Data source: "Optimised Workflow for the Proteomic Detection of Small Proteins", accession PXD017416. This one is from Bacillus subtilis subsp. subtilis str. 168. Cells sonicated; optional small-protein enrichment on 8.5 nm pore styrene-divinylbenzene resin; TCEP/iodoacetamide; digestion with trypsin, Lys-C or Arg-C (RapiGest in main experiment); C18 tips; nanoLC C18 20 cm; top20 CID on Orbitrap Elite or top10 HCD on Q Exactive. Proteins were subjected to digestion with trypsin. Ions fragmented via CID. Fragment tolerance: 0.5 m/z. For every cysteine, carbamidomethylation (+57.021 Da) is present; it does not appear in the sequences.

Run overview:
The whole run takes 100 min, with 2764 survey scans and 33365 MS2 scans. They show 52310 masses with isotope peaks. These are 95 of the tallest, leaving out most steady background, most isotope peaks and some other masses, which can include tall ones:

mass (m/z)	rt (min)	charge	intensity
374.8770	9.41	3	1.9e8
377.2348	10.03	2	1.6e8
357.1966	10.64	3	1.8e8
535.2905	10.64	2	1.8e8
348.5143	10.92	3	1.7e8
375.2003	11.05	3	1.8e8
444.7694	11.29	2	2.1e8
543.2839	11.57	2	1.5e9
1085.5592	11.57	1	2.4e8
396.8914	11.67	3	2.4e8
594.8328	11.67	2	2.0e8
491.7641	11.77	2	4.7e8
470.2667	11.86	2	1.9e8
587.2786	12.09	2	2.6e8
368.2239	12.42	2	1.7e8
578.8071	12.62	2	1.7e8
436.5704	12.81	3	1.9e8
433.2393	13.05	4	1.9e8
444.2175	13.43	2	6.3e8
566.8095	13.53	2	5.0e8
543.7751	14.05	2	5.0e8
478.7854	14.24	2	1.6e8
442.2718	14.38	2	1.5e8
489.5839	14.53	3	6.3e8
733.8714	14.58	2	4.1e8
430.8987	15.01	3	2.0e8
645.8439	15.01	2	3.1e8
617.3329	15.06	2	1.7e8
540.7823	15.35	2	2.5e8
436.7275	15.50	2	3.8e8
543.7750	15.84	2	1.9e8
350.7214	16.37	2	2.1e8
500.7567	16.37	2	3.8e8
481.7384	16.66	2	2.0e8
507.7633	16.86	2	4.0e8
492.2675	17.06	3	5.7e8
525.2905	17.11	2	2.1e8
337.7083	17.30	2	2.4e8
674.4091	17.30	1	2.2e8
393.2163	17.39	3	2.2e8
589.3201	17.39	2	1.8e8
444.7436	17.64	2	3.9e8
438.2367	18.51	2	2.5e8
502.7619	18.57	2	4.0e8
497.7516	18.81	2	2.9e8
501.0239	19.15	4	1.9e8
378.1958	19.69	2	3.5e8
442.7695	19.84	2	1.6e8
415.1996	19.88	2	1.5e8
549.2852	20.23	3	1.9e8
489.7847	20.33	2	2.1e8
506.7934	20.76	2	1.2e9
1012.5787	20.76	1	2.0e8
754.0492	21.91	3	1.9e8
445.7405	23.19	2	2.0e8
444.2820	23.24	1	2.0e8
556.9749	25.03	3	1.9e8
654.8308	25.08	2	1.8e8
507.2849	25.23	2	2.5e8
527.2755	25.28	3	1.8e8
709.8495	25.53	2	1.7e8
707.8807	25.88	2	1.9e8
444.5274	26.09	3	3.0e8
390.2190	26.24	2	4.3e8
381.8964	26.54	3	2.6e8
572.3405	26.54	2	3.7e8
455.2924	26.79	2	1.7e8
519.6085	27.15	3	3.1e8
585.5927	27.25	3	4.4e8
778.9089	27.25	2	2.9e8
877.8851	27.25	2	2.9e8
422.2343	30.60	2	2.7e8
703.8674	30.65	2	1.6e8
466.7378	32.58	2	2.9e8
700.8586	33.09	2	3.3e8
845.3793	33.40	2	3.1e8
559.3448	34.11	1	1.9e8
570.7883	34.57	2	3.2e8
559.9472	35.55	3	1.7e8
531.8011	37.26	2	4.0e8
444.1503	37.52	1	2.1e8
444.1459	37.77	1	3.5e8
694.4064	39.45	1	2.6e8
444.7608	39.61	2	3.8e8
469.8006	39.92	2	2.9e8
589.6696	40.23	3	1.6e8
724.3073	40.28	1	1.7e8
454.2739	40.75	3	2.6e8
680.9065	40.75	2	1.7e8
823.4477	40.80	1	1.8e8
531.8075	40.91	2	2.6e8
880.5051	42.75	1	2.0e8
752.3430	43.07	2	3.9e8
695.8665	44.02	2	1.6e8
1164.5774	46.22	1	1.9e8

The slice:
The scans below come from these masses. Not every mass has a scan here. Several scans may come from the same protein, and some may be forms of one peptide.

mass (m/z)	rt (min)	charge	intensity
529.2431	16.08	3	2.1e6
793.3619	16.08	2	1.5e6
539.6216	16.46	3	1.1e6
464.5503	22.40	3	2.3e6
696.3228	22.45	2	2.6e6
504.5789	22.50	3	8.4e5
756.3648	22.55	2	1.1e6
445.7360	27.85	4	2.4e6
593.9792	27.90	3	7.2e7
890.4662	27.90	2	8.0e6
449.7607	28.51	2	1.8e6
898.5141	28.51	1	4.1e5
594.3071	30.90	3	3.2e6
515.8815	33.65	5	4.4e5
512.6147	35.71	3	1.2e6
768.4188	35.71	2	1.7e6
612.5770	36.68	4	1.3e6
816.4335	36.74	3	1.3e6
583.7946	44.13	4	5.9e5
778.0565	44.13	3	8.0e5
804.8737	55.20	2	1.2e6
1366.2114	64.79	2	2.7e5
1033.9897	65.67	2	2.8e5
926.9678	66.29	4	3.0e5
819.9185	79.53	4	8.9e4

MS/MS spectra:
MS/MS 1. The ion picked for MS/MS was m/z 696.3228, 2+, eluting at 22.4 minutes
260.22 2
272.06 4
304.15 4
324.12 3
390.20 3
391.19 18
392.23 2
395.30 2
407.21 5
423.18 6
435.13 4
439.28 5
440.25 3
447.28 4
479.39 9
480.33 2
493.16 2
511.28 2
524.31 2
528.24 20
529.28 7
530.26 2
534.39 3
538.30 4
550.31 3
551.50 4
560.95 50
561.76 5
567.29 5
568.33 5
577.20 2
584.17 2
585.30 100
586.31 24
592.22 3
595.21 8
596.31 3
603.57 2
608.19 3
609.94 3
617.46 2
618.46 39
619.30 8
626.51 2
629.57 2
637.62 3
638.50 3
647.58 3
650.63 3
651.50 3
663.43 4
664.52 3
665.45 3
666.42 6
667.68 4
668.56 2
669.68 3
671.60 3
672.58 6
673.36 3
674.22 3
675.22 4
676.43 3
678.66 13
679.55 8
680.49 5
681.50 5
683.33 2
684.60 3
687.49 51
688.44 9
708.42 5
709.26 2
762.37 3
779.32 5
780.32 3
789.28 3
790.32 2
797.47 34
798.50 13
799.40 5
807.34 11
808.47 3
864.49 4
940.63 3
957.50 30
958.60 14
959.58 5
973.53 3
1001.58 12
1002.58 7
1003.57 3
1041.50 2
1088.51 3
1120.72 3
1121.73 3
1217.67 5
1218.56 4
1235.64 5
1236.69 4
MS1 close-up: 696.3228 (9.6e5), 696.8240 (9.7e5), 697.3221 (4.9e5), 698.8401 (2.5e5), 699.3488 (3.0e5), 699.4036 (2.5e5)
What each peak is: b3 = 272.06, y2 = 304.15, y3 = 391.19, y3 iso1 = 392.23, a4 = 407.21, b4 = 435.13, y8^2 = 479.39, y4-17 = 511.28, y4 = 528.24, y4 iso1 = 529.28, y9^2 = 560.95, b5-18 = 577.20, y5 = 585.30, y5 iso1 = 586.31, b5 = 595.21, b5 iso1 = 596.31, y10^2 = 618.46, prec-18^2 = 687.49, b7-18 = 789.28, b7-18 iso1 = 790.32, y7 = 797.47, y7 iso1 = 798.50, b7 = 807.34, b7 iso1 = 808.47, b8 = 864.49, y8 = 957.50, y8 iso1 = 958.60, b9 = 1001.58, b9 iso1 = 1002.58, b10 = 1088.51, y10 = 1235.64, y10 iso1 = 1236.69
Putative peptide: GVDYCVIGHSER - 0.99
Source protein: Triosephosphate isomerase (tpiA, P27876)

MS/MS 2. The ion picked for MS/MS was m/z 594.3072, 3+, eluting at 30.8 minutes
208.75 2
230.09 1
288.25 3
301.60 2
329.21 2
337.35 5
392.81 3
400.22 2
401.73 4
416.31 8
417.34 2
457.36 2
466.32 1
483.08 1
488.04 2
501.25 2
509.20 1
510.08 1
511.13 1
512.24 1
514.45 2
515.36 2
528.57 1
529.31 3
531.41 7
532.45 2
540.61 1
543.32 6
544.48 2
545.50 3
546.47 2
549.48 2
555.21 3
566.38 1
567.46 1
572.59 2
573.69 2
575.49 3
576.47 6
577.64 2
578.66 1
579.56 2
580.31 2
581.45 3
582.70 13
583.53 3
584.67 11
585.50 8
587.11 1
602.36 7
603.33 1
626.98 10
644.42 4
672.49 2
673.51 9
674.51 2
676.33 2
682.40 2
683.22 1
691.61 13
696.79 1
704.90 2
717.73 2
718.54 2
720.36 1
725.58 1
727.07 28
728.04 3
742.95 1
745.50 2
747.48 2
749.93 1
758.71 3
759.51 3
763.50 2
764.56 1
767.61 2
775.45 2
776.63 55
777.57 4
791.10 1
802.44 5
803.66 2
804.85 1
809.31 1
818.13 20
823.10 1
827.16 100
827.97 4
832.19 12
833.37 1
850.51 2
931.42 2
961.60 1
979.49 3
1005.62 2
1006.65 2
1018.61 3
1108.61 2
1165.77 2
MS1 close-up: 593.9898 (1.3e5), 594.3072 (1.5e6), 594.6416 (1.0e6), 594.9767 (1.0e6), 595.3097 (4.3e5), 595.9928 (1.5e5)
What each peak is: y3^2 = 208.75, y2 = 288.25, y6^2 = 337.35, y7^2 = 401.73, y3 = 416.31, y3 iso1 = 417.34, b5 = 529.31, y4 = 531.41, y4 iso1 = 532.45, y5 = 602.36, y5 iso1 = 603.33, y11^2 = 626.98, y6 = 673.51, y6 iso1 = 674.51, y12-18^2 = 682.40, y12^2 = 691.61, y13^2 = 727.07, b7 = 763.50, b7 iso1 = 764.56, y14^2 = 776.63, y7 = 802.44, y15-18^2 = 818.13, y15^2 = 827.16, b9 = 979.49, y9 = 1018.61, b10 = 1108.61
Putative peptide: KTVAESFSQ(deam)EAADKLR - 0.99
Source protein: Triosephosphate isomerase (tpiA, P27876)

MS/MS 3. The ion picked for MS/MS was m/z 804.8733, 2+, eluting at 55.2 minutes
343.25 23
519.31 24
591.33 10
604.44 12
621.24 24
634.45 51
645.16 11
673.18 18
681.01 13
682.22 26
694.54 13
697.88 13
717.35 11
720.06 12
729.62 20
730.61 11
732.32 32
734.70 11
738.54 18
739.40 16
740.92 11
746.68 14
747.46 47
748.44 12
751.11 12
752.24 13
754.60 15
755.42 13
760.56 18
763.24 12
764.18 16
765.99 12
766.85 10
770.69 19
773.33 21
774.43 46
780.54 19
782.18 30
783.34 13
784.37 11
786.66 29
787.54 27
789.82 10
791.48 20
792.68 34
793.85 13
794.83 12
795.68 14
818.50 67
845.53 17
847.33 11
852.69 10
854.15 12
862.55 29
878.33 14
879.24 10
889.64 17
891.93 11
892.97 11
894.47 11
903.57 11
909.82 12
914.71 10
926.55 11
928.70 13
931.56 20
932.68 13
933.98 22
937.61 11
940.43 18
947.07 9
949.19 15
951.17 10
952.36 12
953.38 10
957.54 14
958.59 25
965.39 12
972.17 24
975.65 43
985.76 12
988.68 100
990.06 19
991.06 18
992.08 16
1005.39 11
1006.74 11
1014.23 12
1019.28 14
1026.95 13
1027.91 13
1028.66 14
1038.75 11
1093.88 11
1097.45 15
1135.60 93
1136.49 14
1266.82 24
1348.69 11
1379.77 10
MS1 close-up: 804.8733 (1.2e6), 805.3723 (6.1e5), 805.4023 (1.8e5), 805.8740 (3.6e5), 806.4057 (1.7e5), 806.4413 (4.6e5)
What each peak is: b3 = 343.25, y4 = 519.31, b5-17 = 604.44, b5 = 621.24, y5 = 634.45, y6 = 747.46, y6 iso1 = 748.44, b7-17 = 774.43, b7 = 791.48, y7 = 818.50, b8-17 = 845.53, b8 = 862.55, y8 = 931.56, y8 iso1 = 932.68, b9-18 = 957.54, b9-17 = 958.59, b9 = 975.65, y9 = 988.68, y10 = 1135.60, y10 iso1 = 1136.49, y11 = 1266.82, b12 = 1348.69, y12 = 1379.77
Putative peptide: DNLMFGLALDEENK - 0.99
Source protein: Uncharacterized protein YpmA (ypmA, P54395)

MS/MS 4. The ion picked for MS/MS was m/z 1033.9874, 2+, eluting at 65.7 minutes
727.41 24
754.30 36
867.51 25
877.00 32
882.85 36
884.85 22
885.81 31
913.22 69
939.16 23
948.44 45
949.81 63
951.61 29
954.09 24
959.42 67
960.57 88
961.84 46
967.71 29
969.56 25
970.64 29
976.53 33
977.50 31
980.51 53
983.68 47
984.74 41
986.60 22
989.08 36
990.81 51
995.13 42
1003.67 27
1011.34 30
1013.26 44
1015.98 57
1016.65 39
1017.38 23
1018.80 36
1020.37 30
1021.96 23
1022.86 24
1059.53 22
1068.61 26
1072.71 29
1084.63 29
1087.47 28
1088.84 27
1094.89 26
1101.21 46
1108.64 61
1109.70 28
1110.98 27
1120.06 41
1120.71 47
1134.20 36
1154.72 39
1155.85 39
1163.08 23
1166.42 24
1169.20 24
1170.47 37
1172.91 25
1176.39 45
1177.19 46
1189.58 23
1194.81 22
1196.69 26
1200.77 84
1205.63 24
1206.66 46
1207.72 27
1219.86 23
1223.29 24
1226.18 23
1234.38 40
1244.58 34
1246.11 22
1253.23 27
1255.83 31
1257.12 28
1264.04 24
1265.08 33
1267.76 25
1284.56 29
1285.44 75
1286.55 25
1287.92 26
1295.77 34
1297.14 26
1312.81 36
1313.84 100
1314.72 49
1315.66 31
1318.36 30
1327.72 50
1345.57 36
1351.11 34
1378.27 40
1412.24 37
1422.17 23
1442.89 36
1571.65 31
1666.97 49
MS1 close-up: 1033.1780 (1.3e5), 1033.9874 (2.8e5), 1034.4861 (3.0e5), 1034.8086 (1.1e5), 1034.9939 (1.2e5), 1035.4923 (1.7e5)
What each peak is: y6 = 754.30, y7 = 867.51, y8 = 980.51, y9 = 1108.64, y9 iso1 = 1109.70, b11 = 1200.77, y10 = 1207.72, b12 = 1313.84, b12 iso1 = 1314.72, b13 = 1442.89, y14 = 1666.97
Putative peptide: ASLEPQSFVQLLEEGQYE - 0.80
Source protein: Triosephosphate isomerase (tpiA, P27876), if the peptide is right

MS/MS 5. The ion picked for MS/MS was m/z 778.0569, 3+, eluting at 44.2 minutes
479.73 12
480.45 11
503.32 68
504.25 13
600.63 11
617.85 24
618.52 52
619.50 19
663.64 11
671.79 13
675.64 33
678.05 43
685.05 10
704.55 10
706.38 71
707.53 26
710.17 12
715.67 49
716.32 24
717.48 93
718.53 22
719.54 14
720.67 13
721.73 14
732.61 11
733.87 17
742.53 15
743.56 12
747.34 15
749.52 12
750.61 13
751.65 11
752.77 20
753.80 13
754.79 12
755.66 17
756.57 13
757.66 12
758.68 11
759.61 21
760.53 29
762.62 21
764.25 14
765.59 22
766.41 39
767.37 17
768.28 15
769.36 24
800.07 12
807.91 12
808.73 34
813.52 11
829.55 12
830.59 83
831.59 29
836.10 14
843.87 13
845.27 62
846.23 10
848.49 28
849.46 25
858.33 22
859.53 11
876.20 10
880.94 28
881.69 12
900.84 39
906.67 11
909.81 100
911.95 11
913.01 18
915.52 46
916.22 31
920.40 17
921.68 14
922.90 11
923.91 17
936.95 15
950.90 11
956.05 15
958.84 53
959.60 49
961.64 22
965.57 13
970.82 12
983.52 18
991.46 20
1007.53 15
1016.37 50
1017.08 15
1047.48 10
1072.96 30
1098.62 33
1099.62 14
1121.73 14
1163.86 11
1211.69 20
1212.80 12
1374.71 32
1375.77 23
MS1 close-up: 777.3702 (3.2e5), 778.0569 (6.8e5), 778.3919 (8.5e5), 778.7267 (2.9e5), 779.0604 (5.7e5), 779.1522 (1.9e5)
What each peak is: y4 = 503.32, y4 iso1 = 504.25, y5 = 618.52, y5 iso1 = 619.50, y11^2 = 675.64, y17^3 = 678.05, y18^3 = 715.67, y6 = 717.48, y6 iso1 = 718.53, b14^2 = 808.73, y7 = 830.59, y7 iso1 = 831.59, y14^2 = 845.27, b15^2 = 858.33, y15^2 = 909.81, b16^2 = 915.52, y8 = 958.84, b9 = 983.52, y17^2 = 1016.37, y18^2 = 1072.96, b10 = 1098.62, b10 iso1 = 1099.62, y9 = 1121.73, b11 = 1211.69, b11 iso1 = 1212.80, b12 = 1374.71, b12 iso1 = 1375.77
Putative peptide: STINVEHSDDLYKIVDTLNR - 0.99
Source protein: Uncharacterized protein YpmA (ypmA, P54395)

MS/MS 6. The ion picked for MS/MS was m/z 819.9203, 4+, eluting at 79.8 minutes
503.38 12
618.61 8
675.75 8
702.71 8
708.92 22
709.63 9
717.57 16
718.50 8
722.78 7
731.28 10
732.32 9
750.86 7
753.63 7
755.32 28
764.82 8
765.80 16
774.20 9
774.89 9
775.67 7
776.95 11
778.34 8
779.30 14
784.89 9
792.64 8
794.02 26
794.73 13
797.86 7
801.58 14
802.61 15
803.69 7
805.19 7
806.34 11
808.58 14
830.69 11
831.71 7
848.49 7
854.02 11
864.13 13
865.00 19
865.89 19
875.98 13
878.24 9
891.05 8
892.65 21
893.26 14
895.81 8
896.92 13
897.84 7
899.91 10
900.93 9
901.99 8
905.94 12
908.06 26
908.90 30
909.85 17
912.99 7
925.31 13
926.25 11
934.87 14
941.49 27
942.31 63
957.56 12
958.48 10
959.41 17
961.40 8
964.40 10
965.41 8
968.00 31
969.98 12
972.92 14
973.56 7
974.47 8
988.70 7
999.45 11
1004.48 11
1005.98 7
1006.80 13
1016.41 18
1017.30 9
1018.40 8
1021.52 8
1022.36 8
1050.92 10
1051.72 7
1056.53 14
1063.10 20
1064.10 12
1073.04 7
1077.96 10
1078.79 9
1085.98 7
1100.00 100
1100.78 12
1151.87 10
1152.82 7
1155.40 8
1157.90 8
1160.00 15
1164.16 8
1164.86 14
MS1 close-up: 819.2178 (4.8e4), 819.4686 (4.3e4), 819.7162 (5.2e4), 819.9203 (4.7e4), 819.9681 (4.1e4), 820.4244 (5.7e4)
What each peak is: y4 = 503.38, y6 = 717.57, y18^2 = 1073.04
Putative peptide: MESKIEILSTIN(deam)VEHSDDLYKIVDTLNR - 0.20; alternatively MESKIEILSTINVEHSDDLYKIVDTLNR via the M+1 peak - 0.05
Source protein: Uncharacterized protein YpmA (ypmA, P54395), if the peptide is right

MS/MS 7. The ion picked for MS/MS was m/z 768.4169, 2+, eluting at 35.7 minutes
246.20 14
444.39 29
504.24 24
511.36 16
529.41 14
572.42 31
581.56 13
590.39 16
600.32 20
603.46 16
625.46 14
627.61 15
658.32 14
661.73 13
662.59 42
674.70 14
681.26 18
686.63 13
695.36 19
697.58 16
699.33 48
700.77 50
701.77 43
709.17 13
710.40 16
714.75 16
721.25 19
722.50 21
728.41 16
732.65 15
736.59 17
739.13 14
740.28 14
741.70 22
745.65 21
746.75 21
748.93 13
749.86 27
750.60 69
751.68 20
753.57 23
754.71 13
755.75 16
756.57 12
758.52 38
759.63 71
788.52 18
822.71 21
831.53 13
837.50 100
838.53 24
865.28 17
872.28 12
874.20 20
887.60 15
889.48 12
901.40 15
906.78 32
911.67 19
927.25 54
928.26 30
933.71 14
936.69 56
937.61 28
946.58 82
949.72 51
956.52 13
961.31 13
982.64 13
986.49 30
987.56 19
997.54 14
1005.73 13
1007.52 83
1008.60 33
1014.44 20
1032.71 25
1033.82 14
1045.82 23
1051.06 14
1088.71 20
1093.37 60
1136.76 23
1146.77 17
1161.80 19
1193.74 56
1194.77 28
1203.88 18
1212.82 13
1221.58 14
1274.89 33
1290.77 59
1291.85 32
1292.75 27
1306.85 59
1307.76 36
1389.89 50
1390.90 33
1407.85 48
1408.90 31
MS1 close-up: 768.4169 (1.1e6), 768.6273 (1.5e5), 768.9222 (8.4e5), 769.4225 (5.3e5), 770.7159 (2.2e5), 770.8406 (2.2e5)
What each peak is: y2 = 246.20, y4 or y9^2 = 504.24, b5-18 = 511.36, b5 = 529.41, b6 = 600.32, y5 = 603.46, y6 = 750.60, y6 iso1 = 751.68, prec-18^2 = 759.63, y7 = 837.50, y7 iso1 = 838.53, b9 = 933.71, y8 = 936.69, y8 iso1 = 937.61, y9 = 1007.52, y9 iso1 = 1008.60, b10 = 1032.71, b10 iso1 = 1033.82, y10 = 1136.76, b11 = 1161.80, y11 = 1193.74, y11 iso1 = 1194.77, b12 = 1290.77, b12 iso1 = 1291.85, y12 = 1306.85, y12 iso1 = 1307.76, b13 = 1389.89, b13 iso1 = 1390.90, y13 = 1407.85, y13 iso1 = 1408.90
Putative peptide: KTLGEAVSFVEEVK - 0.99
Source protein: Triosephosphate isomerase (tpiA, P27876)

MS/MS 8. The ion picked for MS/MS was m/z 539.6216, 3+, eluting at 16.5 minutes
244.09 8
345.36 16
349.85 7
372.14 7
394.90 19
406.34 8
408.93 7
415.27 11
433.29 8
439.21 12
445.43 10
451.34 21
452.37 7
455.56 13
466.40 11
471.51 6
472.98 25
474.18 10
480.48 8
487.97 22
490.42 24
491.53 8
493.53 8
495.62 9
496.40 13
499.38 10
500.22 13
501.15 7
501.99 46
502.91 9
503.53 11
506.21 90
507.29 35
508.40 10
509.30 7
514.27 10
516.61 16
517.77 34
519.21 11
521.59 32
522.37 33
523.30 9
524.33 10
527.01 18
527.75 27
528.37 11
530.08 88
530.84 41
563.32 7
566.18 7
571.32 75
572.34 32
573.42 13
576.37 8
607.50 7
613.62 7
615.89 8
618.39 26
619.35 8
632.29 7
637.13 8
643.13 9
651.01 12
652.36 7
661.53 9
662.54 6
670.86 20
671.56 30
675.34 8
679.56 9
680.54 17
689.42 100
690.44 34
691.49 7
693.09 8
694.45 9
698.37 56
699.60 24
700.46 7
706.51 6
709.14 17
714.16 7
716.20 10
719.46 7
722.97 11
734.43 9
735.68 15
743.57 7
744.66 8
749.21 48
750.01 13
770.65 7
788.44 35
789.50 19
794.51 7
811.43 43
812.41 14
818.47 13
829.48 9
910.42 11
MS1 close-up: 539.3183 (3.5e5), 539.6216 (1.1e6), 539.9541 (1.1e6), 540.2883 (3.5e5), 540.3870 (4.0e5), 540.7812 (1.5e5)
What each peak is: y7^2 = 394.90, b8^2 = 415.27, y8^2 = 451.34, y4 = 503.53, y5 = 618.39, y5 iso1 = 619.35, y12^2 = 680.54, y6 = 689.42, y6 iso1 = 690.44, y13^2 = 709.14, y14^2 = 744.66, y7 = 788.44, y7 iso1 = 789.50, b8 = 829.48
Putative peptide: EAGKTNDLVADQ(deam)VKK - 0.90
Source protein: Triosephosphate isomerase (tpiA, P27876)

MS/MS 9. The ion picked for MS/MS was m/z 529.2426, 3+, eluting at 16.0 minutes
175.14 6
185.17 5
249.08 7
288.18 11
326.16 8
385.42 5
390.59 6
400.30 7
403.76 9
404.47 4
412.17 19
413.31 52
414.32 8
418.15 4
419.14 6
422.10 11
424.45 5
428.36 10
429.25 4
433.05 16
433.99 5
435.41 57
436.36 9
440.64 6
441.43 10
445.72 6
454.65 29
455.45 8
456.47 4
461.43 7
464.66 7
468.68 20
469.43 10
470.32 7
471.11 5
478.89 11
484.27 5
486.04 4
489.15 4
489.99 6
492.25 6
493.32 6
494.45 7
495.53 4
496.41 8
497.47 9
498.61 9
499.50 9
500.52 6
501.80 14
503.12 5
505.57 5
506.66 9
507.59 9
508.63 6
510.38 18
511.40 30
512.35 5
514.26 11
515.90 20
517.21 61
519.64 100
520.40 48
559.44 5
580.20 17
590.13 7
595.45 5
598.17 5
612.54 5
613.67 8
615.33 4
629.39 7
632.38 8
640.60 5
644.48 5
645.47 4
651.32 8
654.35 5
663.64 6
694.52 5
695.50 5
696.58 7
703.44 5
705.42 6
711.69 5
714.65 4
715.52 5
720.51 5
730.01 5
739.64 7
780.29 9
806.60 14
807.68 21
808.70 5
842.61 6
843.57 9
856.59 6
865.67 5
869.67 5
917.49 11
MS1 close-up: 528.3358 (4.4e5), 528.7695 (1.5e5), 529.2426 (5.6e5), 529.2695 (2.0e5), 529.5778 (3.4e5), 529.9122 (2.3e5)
What each peak is: b5^2 = 326.16, y7^2 = 403.76, b3 = 433.05, b3 iso1 = 433.99, b7^2 = 441.43, y8^2 = 468.68, b4 = 580.20, b5 = 651.32, y6 = 705.42, b6 = 780.29
Putative peptide: REM(ox)FAETDETVNK - 0.90
Source protein: Triosephosphate isomerase (tpiA, P27876)

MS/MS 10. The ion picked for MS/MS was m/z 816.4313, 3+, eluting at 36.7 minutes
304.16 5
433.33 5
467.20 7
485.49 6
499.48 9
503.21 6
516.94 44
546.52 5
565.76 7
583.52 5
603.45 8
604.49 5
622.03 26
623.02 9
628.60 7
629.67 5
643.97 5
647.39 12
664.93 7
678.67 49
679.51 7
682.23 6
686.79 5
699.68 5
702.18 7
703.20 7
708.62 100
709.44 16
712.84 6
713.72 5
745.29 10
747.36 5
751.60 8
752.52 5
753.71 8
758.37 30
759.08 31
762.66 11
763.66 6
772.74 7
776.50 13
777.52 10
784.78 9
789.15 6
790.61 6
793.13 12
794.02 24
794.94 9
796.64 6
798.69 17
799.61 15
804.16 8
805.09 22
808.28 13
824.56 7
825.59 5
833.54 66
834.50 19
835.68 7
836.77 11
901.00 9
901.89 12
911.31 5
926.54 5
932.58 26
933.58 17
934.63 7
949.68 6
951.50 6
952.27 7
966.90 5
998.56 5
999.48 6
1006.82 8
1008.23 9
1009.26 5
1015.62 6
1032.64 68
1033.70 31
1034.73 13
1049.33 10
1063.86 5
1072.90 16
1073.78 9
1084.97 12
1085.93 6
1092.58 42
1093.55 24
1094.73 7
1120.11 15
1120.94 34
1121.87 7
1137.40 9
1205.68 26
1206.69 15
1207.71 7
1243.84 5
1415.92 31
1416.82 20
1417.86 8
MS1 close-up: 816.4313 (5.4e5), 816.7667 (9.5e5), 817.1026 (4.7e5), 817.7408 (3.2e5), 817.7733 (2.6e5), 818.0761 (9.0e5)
What each peak is: y2 = 304.16, y3 = 433.33, b10^2 = 516.94, y4 = 546.52, y10^2 = 603.45, b12^2 = 622.03, y5 = 647.39, b13^2 = 678.67, y12^2 = 708.62, y6 = 776.50, y21^3 = 793.13, b15^2 = 808.28, y7 = 833.54, y7 iso1 = 834.50, b16^2 = 836.77, b17^2 = 901.00, y8 = 932.58, b18^2 = 951.50, b19^2 = 1008.23, b10-17 = 1015.62, b10 = 1032.64, b10 iso1 = 1033.70, y18^2 = 1049.33, b20^2 = 1072.90, y19^2 = 1084.97, y9 = 1092.58, y9 iso1 = 1093.55, y20^2 = 1120.11, b21^2 = 1137.40, y10 = 1205.68, y10 iso1 = 1206.69, y12 = 1415.92, y12 iso1 = 1416.82
Putative peptide: AHAAFKHGIVPIICVGETLEER - 0.99
Source protein: Triosephosphate isomerase (tpiA, P27876)

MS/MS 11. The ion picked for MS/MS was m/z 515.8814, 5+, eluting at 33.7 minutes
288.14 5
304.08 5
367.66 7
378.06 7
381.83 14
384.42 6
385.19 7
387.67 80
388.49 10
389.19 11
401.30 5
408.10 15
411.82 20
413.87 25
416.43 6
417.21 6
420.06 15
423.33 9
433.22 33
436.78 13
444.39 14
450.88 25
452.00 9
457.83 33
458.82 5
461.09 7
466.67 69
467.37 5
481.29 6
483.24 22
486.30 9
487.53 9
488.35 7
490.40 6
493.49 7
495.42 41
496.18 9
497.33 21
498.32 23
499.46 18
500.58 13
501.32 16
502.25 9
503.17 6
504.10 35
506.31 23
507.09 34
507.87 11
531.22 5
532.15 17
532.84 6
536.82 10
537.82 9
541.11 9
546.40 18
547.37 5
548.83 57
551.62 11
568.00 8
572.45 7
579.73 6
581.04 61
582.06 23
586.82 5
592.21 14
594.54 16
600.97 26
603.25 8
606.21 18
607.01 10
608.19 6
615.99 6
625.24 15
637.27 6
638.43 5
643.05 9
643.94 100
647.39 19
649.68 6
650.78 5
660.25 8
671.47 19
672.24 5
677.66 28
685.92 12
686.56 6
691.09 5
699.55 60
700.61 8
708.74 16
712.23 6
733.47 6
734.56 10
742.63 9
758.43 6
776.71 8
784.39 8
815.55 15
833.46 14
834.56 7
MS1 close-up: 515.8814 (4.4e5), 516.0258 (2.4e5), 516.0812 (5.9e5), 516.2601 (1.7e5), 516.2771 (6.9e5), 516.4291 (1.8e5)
Relative to scan 10, the neutral mass is about 128.10 Da heavier. Shared peaks include scan 10's y2, y3, y4, y5 and y7. Shifted by that mass, divided by the ion's charge: that scan's b10^2 to 581.04 (b11^2 here), b12^2 to 685.92 (b13^2 here), b13^2 to 742.63 (b14^2 here).
What each peak is: y2 = 304.08, b11^3 = 387.67, b4 = 408.10, y3 = 433.22, b13^3 = 457.83, y8^2 = 466.67, b14^3 = 495.42, y4 = 546.40, y4 iso1 = 547.37, b15^3 = 548.83, b11^2 = 581.04, b18^3 = 643.94, y5 = 647.39, b13^2 = 685.92, b14^2 = 742.63, y7 = 833.46, y7 iso1 = 834.56
Putative peptide: KAHAAFKHGIVPIICVGETLEER - 0.99
Source protein: Triosephosphate isomerase (tpiA, P27876)

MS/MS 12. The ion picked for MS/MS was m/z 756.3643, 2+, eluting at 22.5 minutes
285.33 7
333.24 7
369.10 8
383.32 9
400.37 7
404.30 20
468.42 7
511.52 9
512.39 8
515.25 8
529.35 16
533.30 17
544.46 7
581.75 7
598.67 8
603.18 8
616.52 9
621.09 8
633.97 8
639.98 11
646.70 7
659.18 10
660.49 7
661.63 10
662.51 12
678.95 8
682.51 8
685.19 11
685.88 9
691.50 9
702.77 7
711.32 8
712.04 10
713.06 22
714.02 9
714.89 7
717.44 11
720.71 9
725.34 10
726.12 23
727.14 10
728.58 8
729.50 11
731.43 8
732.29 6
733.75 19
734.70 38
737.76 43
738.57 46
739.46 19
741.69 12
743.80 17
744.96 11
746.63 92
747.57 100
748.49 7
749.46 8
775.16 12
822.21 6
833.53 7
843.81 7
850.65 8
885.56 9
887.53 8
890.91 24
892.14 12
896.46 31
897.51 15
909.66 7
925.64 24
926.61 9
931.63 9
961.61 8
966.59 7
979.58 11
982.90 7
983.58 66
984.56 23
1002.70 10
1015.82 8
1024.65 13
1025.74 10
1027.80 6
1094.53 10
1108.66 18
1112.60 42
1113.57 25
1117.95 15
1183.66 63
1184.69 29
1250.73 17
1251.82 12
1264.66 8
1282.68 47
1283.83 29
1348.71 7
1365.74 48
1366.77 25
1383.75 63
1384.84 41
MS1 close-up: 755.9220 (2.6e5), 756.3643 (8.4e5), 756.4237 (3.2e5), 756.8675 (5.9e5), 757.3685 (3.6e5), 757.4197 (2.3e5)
Against scan 2, the neutral mass is about 269.19 Da lighter. Recurring here: scan 2's b5, b9 and b10. Moved by the same mass: that scan's y5 to 333.24 (y3 here), y6 to 404.30 (y4 here), y7 to 533.30 (y5 here), y9 to 749.46 (y7 here).
What each peak is: y3 = 333.24, b4-17 = 383.32, b4 = 400.37, y4 = 404.30, y5-18 = 515.25, b5 = 529.35, y5 = 533.30, b6 = 616.52, y6 = 662.51, y7-18 = 731.43, prec-18^2 = 747.57, y7 = 749.46, b8-17 = 833.53, b8 = 850.65, y8 = 896.46, y8 iso1 = 897.51, b9-18 = 961.61, y9-17 = 966.59, b9 = 979.58, y9 = 983.58, y9 iso1 = 984.56, y10-18 = 1094.53, b10 = 1108.66, y10 = 1112.60, y10 iso1 = 1113.57, y11 = 1183.66, y11 iso1 = 1184.69, b12 = 1250.73, b12 iso1 = 1251.82, y12-18 = 1264.66, y12 = 1282.68, y12 iso1 = 1283.83, b13-17 = 1348.71, b13 = 1365.74, b13 iso1 = 1366.77, y13 = 1383.75, y13 iso1 = 1384.84
Putative peptide: KTVAESFSQ(deam)EAADK - 0.99
Source protein: Triosephosphate isomerase (tpiA, P27876)

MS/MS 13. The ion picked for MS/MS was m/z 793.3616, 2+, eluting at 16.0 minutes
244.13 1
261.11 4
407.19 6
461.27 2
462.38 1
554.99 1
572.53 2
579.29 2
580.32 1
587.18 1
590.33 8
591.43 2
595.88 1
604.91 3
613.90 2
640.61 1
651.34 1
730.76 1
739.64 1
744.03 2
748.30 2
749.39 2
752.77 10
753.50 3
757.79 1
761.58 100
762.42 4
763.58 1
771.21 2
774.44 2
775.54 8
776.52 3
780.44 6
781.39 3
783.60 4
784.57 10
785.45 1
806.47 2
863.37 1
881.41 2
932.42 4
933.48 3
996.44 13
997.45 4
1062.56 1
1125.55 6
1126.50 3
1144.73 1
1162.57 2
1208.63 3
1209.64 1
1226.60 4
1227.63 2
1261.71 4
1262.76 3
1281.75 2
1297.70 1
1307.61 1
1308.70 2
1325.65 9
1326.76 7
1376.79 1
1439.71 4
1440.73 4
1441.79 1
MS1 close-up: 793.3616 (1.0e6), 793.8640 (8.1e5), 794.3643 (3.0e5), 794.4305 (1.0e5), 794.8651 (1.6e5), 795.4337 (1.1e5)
What each peak is: y2 = 261.11, y4 = 461.27, y5 = 590.33, y5 iso1 = 591.43, b6 = 780.44, b6 iso1 = 781.39, prec-18^2 = 784.57, y7 = 806.47, b7 = 881.41, b8 = 996.44, b8 iso1 = 997.45, b9 = 1125.55, b9 iso1 = 1126.50, b10-18 = 1208.63, b10 = 1226.60, b10 iso1 = 1227.63, b11 = 1325.65, b11 iso1 = 1326.76, b12 = 1439.71, b12 iso1 = 1440.73
Putative peptide: REM(ox)FAETDETVNK - 0.99
Source protein: Triosephosphate isomerase (tpiA, P27876)

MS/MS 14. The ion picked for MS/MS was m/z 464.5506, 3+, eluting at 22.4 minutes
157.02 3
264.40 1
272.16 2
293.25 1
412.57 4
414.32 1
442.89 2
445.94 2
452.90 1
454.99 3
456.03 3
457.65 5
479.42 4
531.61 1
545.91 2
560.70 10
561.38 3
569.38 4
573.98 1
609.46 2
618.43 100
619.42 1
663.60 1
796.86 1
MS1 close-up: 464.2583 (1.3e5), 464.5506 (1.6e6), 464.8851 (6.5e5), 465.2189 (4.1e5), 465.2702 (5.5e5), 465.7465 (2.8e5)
The same neutral mass as scan 1, in a different charge state and at about the same time. Recurring here: that scan's y8^2, y9^2 and y10^2.
What each peak is: y10^3 = 412.57, y8^2 = 479.42, y9^2 = 560.70, y10^2 = 618.43
Putative peptide: GVDYCVIGHSER - 0.99
Source protein: Triosephosphate isomerase (tpiA, P27876)

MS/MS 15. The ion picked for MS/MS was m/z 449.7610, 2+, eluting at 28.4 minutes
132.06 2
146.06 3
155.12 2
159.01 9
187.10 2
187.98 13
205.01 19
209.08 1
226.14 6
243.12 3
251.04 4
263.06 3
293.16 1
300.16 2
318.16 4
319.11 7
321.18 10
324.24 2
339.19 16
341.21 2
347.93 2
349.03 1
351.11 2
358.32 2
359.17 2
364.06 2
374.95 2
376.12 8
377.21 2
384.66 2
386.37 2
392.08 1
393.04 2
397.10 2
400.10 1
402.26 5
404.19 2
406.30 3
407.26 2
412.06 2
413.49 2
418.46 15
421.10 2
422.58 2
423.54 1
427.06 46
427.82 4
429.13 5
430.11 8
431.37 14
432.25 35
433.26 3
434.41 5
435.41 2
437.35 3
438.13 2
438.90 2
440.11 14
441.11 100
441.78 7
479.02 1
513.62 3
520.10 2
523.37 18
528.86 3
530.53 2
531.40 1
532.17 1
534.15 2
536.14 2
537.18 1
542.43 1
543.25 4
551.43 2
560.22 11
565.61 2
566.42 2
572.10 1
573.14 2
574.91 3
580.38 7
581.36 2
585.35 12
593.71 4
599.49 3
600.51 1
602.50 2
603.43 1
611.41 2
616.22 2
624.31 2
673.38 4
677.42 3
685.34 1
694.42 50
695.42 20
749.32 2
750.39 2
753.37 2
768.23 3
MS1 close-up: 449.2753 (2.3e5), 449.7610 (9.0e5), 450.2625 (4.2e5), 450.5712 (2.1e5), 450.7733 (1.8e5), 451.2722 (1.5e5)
What each peak is: immonium W = 159.01, y1-18 = 187.10, y1 = 205.01, b2 = 226.14, y2 = 319.11, b3-18 = 321.18, b3 = 339.19, y3 = 376.12, y3 iso1 = 377.21, y4-18 = 429.13, y4-17 = 430.11, prec-18^2 = 441.11, b5 = 523.37, y5-17 = 543.25, y5 = 560.22, b6 = 580.38, b6 iso1 = 581.36, y6 = 673.38, b7-17 = 677.42, b7 = 694.42, b7 iso1 = 695.42
Putative peptide: KPIIAGNW - 0.98
Source protein: Triosephosphate isomerase (tpiA, P27876)

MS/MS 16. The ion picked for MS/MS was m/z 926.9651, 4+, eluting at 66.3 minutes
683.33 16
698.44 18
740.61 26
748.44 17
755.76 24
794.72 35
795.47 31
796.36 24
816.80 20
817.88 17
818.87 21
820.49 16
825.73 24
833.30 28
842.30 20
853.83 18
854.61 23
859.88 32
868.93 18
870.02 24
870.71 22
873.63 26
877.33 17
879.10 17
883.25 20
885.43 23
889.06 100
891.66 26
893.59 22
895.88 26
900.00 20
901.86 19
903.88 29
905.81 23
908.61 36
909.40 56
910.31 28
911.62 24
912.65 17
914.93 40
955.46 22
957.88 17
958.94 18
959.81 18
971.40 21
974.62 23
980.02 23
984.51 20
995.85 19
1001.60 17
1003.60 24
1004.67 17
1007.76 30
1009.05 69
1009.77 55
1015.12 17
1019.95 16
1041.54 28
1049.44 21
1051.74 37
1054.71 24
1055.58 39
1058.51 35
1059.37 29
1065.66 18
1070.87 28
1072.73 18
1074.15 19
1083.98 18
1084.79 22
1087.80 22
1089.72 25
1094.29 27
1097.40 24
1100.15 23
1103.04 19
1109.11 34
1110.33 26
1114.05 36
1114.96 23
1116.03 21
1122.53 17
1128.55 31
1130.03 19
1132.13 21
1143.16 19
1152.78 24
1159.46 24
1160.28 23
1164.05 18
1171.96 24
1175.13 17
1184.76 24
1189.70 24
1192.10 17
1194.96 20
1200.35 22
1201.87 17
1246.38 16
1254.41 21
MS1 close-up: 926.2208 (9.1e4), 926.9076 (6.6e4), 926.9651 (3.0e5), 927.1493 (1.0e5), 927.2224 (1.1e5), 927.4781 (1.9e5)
What each peak is: none
Putative peptide: no confident match

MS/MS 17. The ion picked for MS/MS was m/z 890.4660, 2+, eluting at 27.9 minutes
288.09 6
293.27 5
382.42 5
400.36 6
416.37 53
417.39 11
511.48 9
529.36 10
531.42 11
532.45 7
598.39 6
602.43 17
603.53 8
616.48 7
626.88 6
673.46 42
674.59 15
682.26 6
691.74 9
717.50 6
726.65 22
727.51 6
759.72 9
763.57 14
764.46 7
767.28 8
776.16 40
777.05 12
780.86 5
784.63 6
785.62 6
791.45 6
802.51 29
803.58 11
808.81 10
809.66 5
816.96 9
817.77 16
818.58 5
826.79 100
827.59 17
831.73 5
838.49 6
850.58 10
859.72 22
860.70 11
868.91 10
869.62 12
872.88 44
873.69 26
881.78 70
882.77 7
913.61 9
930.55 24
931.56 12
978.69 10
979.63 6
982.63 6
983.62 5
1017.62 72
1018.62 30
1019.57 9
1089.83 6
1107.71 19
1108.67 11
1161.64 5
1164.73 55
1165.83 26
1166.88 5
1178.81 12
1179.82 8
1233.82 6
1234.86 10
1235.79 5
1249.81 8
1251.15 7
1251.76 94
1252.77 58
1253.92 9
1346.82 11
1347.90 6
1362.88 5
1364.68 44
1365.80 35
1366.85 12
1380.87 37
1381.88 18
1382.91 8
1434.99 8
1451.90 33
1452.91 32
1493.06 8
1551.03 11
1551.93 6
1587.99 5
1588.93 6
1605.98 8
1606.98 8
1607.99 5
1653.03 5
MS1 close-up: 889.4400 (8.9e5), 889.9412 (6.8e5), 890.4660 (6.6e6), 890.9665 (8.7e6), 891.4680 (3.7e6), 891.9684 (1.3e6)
Against scan 2, this peptide measures about 0.98 Da lighter. The peaks in common include that scan's y3, y4, y5, y6, y7, y13^2, y14^2 and y15^2.
What each peak is: b4-18 = 382.42, b4 = 400.36, y3 = 416.37, y3 iso1 = 417.39, b5-18 = 511.48, b5 = 529.36, y4 = 531.42, b6-18 = 598.39, y5 = 602.43, y5 iso1 = 603.53, b6 = 616.48, y6 = 673.46, y6 iso1 = 674.59, y13-18^2 = 717.50, y13^2 = 726.65, b7 = 763.57, b7 iso1 = 764.46, y14^2 = 776.16, y7-18 = 784.63, y7 = 802.51, y7 iso1 = 803.58, y15^2 = 826.79, b8 = 850.58, prec-18^2 = 881.78, y8-17 = 913.61, y8 = 930.55, y8 iso1 = 931.56, b9 = 978.69, b9 iso1 = 979.63, y9 = 1017.62, y9 iso1 = 1018.62, b10 = 1107.71, b10 iso1 = 1108.67, b11-17 = 1161.64, y10 = 1164.73, y10 iso1 = 1165.83, y11-18 = 1233.82, b12 = 1249.81, y11 = 1251.76, y11 iso1 = 1252.77, y12-18 = 1362.88, b13 = 1364.68, b13 iso1 = 1365.80, y12 = 1380.87, y12 iso1 = 1381.88, y13 = 1451.90, y13 iso1 = 1452.91, b15-18 = 1587.99, b15-17 = 1588.93, b15 = 1605.98, b15 iso1 = 1606.98
Putative peptide: KTVAESFSQEAADKLR - 0.99
Source protein: Triosephosphate isomerase (tpiA, P27876)

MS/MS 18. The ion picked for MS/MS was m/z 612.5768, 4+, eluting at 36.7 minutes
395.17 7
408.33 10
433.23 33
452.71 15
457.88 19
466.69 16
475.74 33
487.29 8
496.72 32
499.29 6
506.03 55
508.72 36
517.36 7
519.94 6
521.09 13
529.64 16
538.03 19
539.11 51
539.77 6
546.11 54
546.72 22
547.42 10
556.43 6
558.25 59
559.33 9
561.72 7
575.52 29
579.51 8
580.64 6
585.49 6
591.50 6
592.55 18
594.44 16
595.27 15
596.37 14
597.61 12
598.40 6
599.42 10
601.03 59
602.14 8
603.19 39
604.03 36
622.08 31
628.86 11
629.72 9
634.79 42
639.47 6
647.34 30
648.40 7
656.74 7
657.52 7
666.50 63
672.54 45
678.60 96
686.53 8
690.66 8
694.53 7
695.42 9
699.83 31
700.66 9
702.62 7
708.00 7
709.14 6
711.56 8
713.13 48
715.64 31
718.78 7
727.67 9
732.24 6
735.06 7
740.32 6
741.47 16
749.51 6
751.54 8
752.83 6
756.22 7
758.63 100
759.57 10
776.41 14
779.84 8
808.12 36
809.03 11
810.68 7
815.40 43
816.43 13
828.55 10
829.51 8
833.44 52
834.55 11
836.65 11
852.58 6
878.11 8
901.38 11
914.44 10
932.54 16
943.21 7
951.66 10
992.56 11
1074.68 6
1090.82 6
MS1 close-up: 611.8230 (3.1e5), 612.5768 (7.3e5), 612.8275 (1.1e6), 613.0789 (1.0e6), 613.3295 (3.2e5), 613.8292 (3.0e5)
Same neutral mass as scan 10, in a different charge state and at about the same time. The peaks in common include scan 10's b17^2, b18^2, y3, y4, y5, y6, y7 and y8.
What each peak is: y3 = 433.23, b15^3 = 539.11, y4 = 546.11, b16^3 = 558.25, b12^2 = 622.08, b18^3 = 634.79, y5 = 647.34, y5 iso1 = 648.40, b19^3 = 672.54, b13^2 = 678.60, b20^3 = 715.64, b14^2 or b21^3 = 758.63, y6 = 776.41, b15^2 = 808.12, y7 = 833.44, y7 iso1 = 834.55, b16^2 = 836.65, b17^2 = 901.38, y8-18 = 914.44, y8 = 932.54, b18^2 = 951.66
Putative peptide: AHAAFKHGIVPIICVGETLEER - 0.99
Source protein: Triosephosphate isomerase (tpiA, P27876)

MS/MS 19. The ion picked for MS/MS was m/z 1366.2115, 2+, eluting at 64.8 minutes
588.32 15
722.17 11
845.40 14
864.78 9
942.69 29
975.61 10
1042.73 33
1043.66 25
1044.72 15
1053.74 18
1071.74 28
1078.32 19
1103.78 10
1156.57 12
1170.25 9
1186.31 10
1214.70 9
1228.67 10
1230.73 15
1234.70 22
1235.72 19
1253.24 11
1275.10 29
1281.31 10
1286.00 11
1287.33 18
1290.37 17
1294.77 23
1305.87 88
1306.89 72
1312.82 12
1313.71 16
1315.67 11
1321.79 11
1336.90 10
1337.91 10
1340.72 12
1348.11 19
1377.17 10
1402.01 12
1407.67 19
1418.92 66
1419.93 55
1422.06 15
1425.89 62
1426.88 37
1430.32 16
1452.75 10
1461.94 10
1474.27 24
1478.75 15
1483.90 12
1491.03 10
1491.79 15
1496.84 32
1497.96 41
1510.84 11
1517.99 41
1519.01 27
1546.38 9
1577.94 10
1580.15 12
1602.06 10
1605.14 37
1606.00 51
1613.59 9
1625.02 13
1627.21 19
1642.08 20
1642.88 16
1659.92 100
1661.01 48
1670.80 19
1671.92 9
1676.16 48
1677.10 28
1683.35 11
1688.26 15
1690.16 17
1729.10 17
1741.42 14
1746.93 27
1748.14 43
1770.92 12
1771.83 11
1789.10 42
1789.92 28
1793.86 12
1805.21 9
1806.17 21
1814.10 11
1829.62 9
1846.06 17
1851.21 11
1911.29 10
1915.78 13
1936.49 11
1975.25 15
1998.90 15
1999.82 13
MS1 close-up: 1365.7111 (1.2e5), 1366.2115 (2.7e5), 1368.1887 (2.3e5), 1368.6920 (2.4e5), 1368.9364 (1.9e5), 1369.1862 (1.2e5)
What each peak is: y9 = 942.69, y10-18 = 1053.74, y10 = 1071.74, y11 = 1234.70, y11 iso1 = 1235.72, b14-18 = 1294.77, y12 = 1305.87, y12 iso1 = 1306.89, b14 = 1312.82, y13 = 1418.92, y13 iso1 = 1419.93, b15 = 1425.89, b15 iso1 = 1426.88, b16 = 1496.84, y14 = 1517.99, y14 iso1 = 1519.01, y15 = 1605.14, b17-18 = 1642.08, b17-18 iso1 = 1642.88, b17 = 1659.92, b17 iso1 = 1661.01, y16 = 1676.16, y16 iso1 = 1677.10, y17-18 = 1729.10, y17 = 1746.93, b18 = 1789.10, b18 iso1 = 1789.92, y18 = 1846.06
Putative peptide: GLAGLSEEQVAASVIAYEPIWAIGTGK via the M+1 peak - 0.90
Source protein: Triosephosphate isomerase (tpiA, P27876)

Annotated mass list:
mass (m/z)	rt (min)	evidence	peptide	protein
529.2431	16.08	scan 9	REM(ox)FAETDETVNK	tpiA
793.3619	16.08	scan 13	REM(ox)FAETDETVNK	tpiA
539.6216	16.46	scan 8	EAGKTNDLVADQ(deam)VKK	tpiA
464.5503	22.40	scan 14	GVDYCVIGHSER	tpiA
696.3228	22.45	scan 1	GVDYCVIGHSER	tpiA
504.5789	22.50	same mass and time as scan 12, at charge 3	KTVAESFSQ(deam)EAADK	tpiA
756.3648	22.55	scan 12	KTVAESFSQ(deam)EAADK	tpiA
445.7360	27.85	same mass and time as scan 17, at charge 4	KTVAESFSQEAADKLR	tpiA
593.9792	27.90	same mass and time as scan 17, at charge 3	KTVAESFSQEAADKLR	tpiA
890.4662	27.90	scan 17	KTVAESFSQEAADKLR	tpiA
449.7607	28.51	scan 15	KPIIAGNW	tpiA
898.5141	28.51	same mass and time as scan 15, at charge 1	KPIIAGNW	tpiA
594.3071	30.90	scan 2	KTVAESFSQ(deam)EAADKLR	tpiA
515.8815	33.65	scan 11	KAHAAFKHGIVPIICVGETLEER	tpiA
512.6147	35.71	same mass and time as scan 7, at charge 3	KTLGEAVSFVEEVK	tpiA
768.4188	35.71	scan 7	KTLGEAVSFVEEVK	tpiA
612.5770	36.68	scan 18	AHAAFKHGIVPIICVGETLEER	tpiA
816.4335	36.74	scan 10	AHAAFKHGIVPIICVGETLEER	tpiA
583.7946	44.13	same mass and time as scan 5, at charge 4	STINVEHSDDLYKIVDTLNR	ypmA
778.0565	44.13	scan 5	STINVEHSDDLYKIVDTLNR	ypmA
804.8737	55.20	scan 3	DNLMFGLALDEENK	ypmA
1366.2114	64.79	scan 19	GLAGLSEEQVAASVIAYEPIWAIGTGK via the M+1 peak	tpiA
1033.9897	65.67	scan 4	ASLEPQSFVQLLEEGQYE (uncertain)	tpiA, if the peptide is right
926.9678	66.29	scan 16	unknown	-
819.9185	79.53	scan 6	MESKIEILSTIN(deam)VEHSDDLYKIVDTLNR (only a guess)	ypmA, if the peptide is right

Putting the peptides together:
- Scans 1, 2, 7, 8, 9, 10, 11, 12, 13, 14, 15, 17, 18 and 19: 10 peptides of Triosephosphate isomerase (tpiA, P27876). These scans cover residues 3-10, 14-27, 87-176 and 192-207 of its 253 residues. Scan 4 may belong here too.
- Scans 3 and 5: 2 peptides of Uncharacterized protein YpmA (ypmA, P54395). These scans cover residues 9-28 and 33-46 of its 56 residues. Scan 6 may belong here too.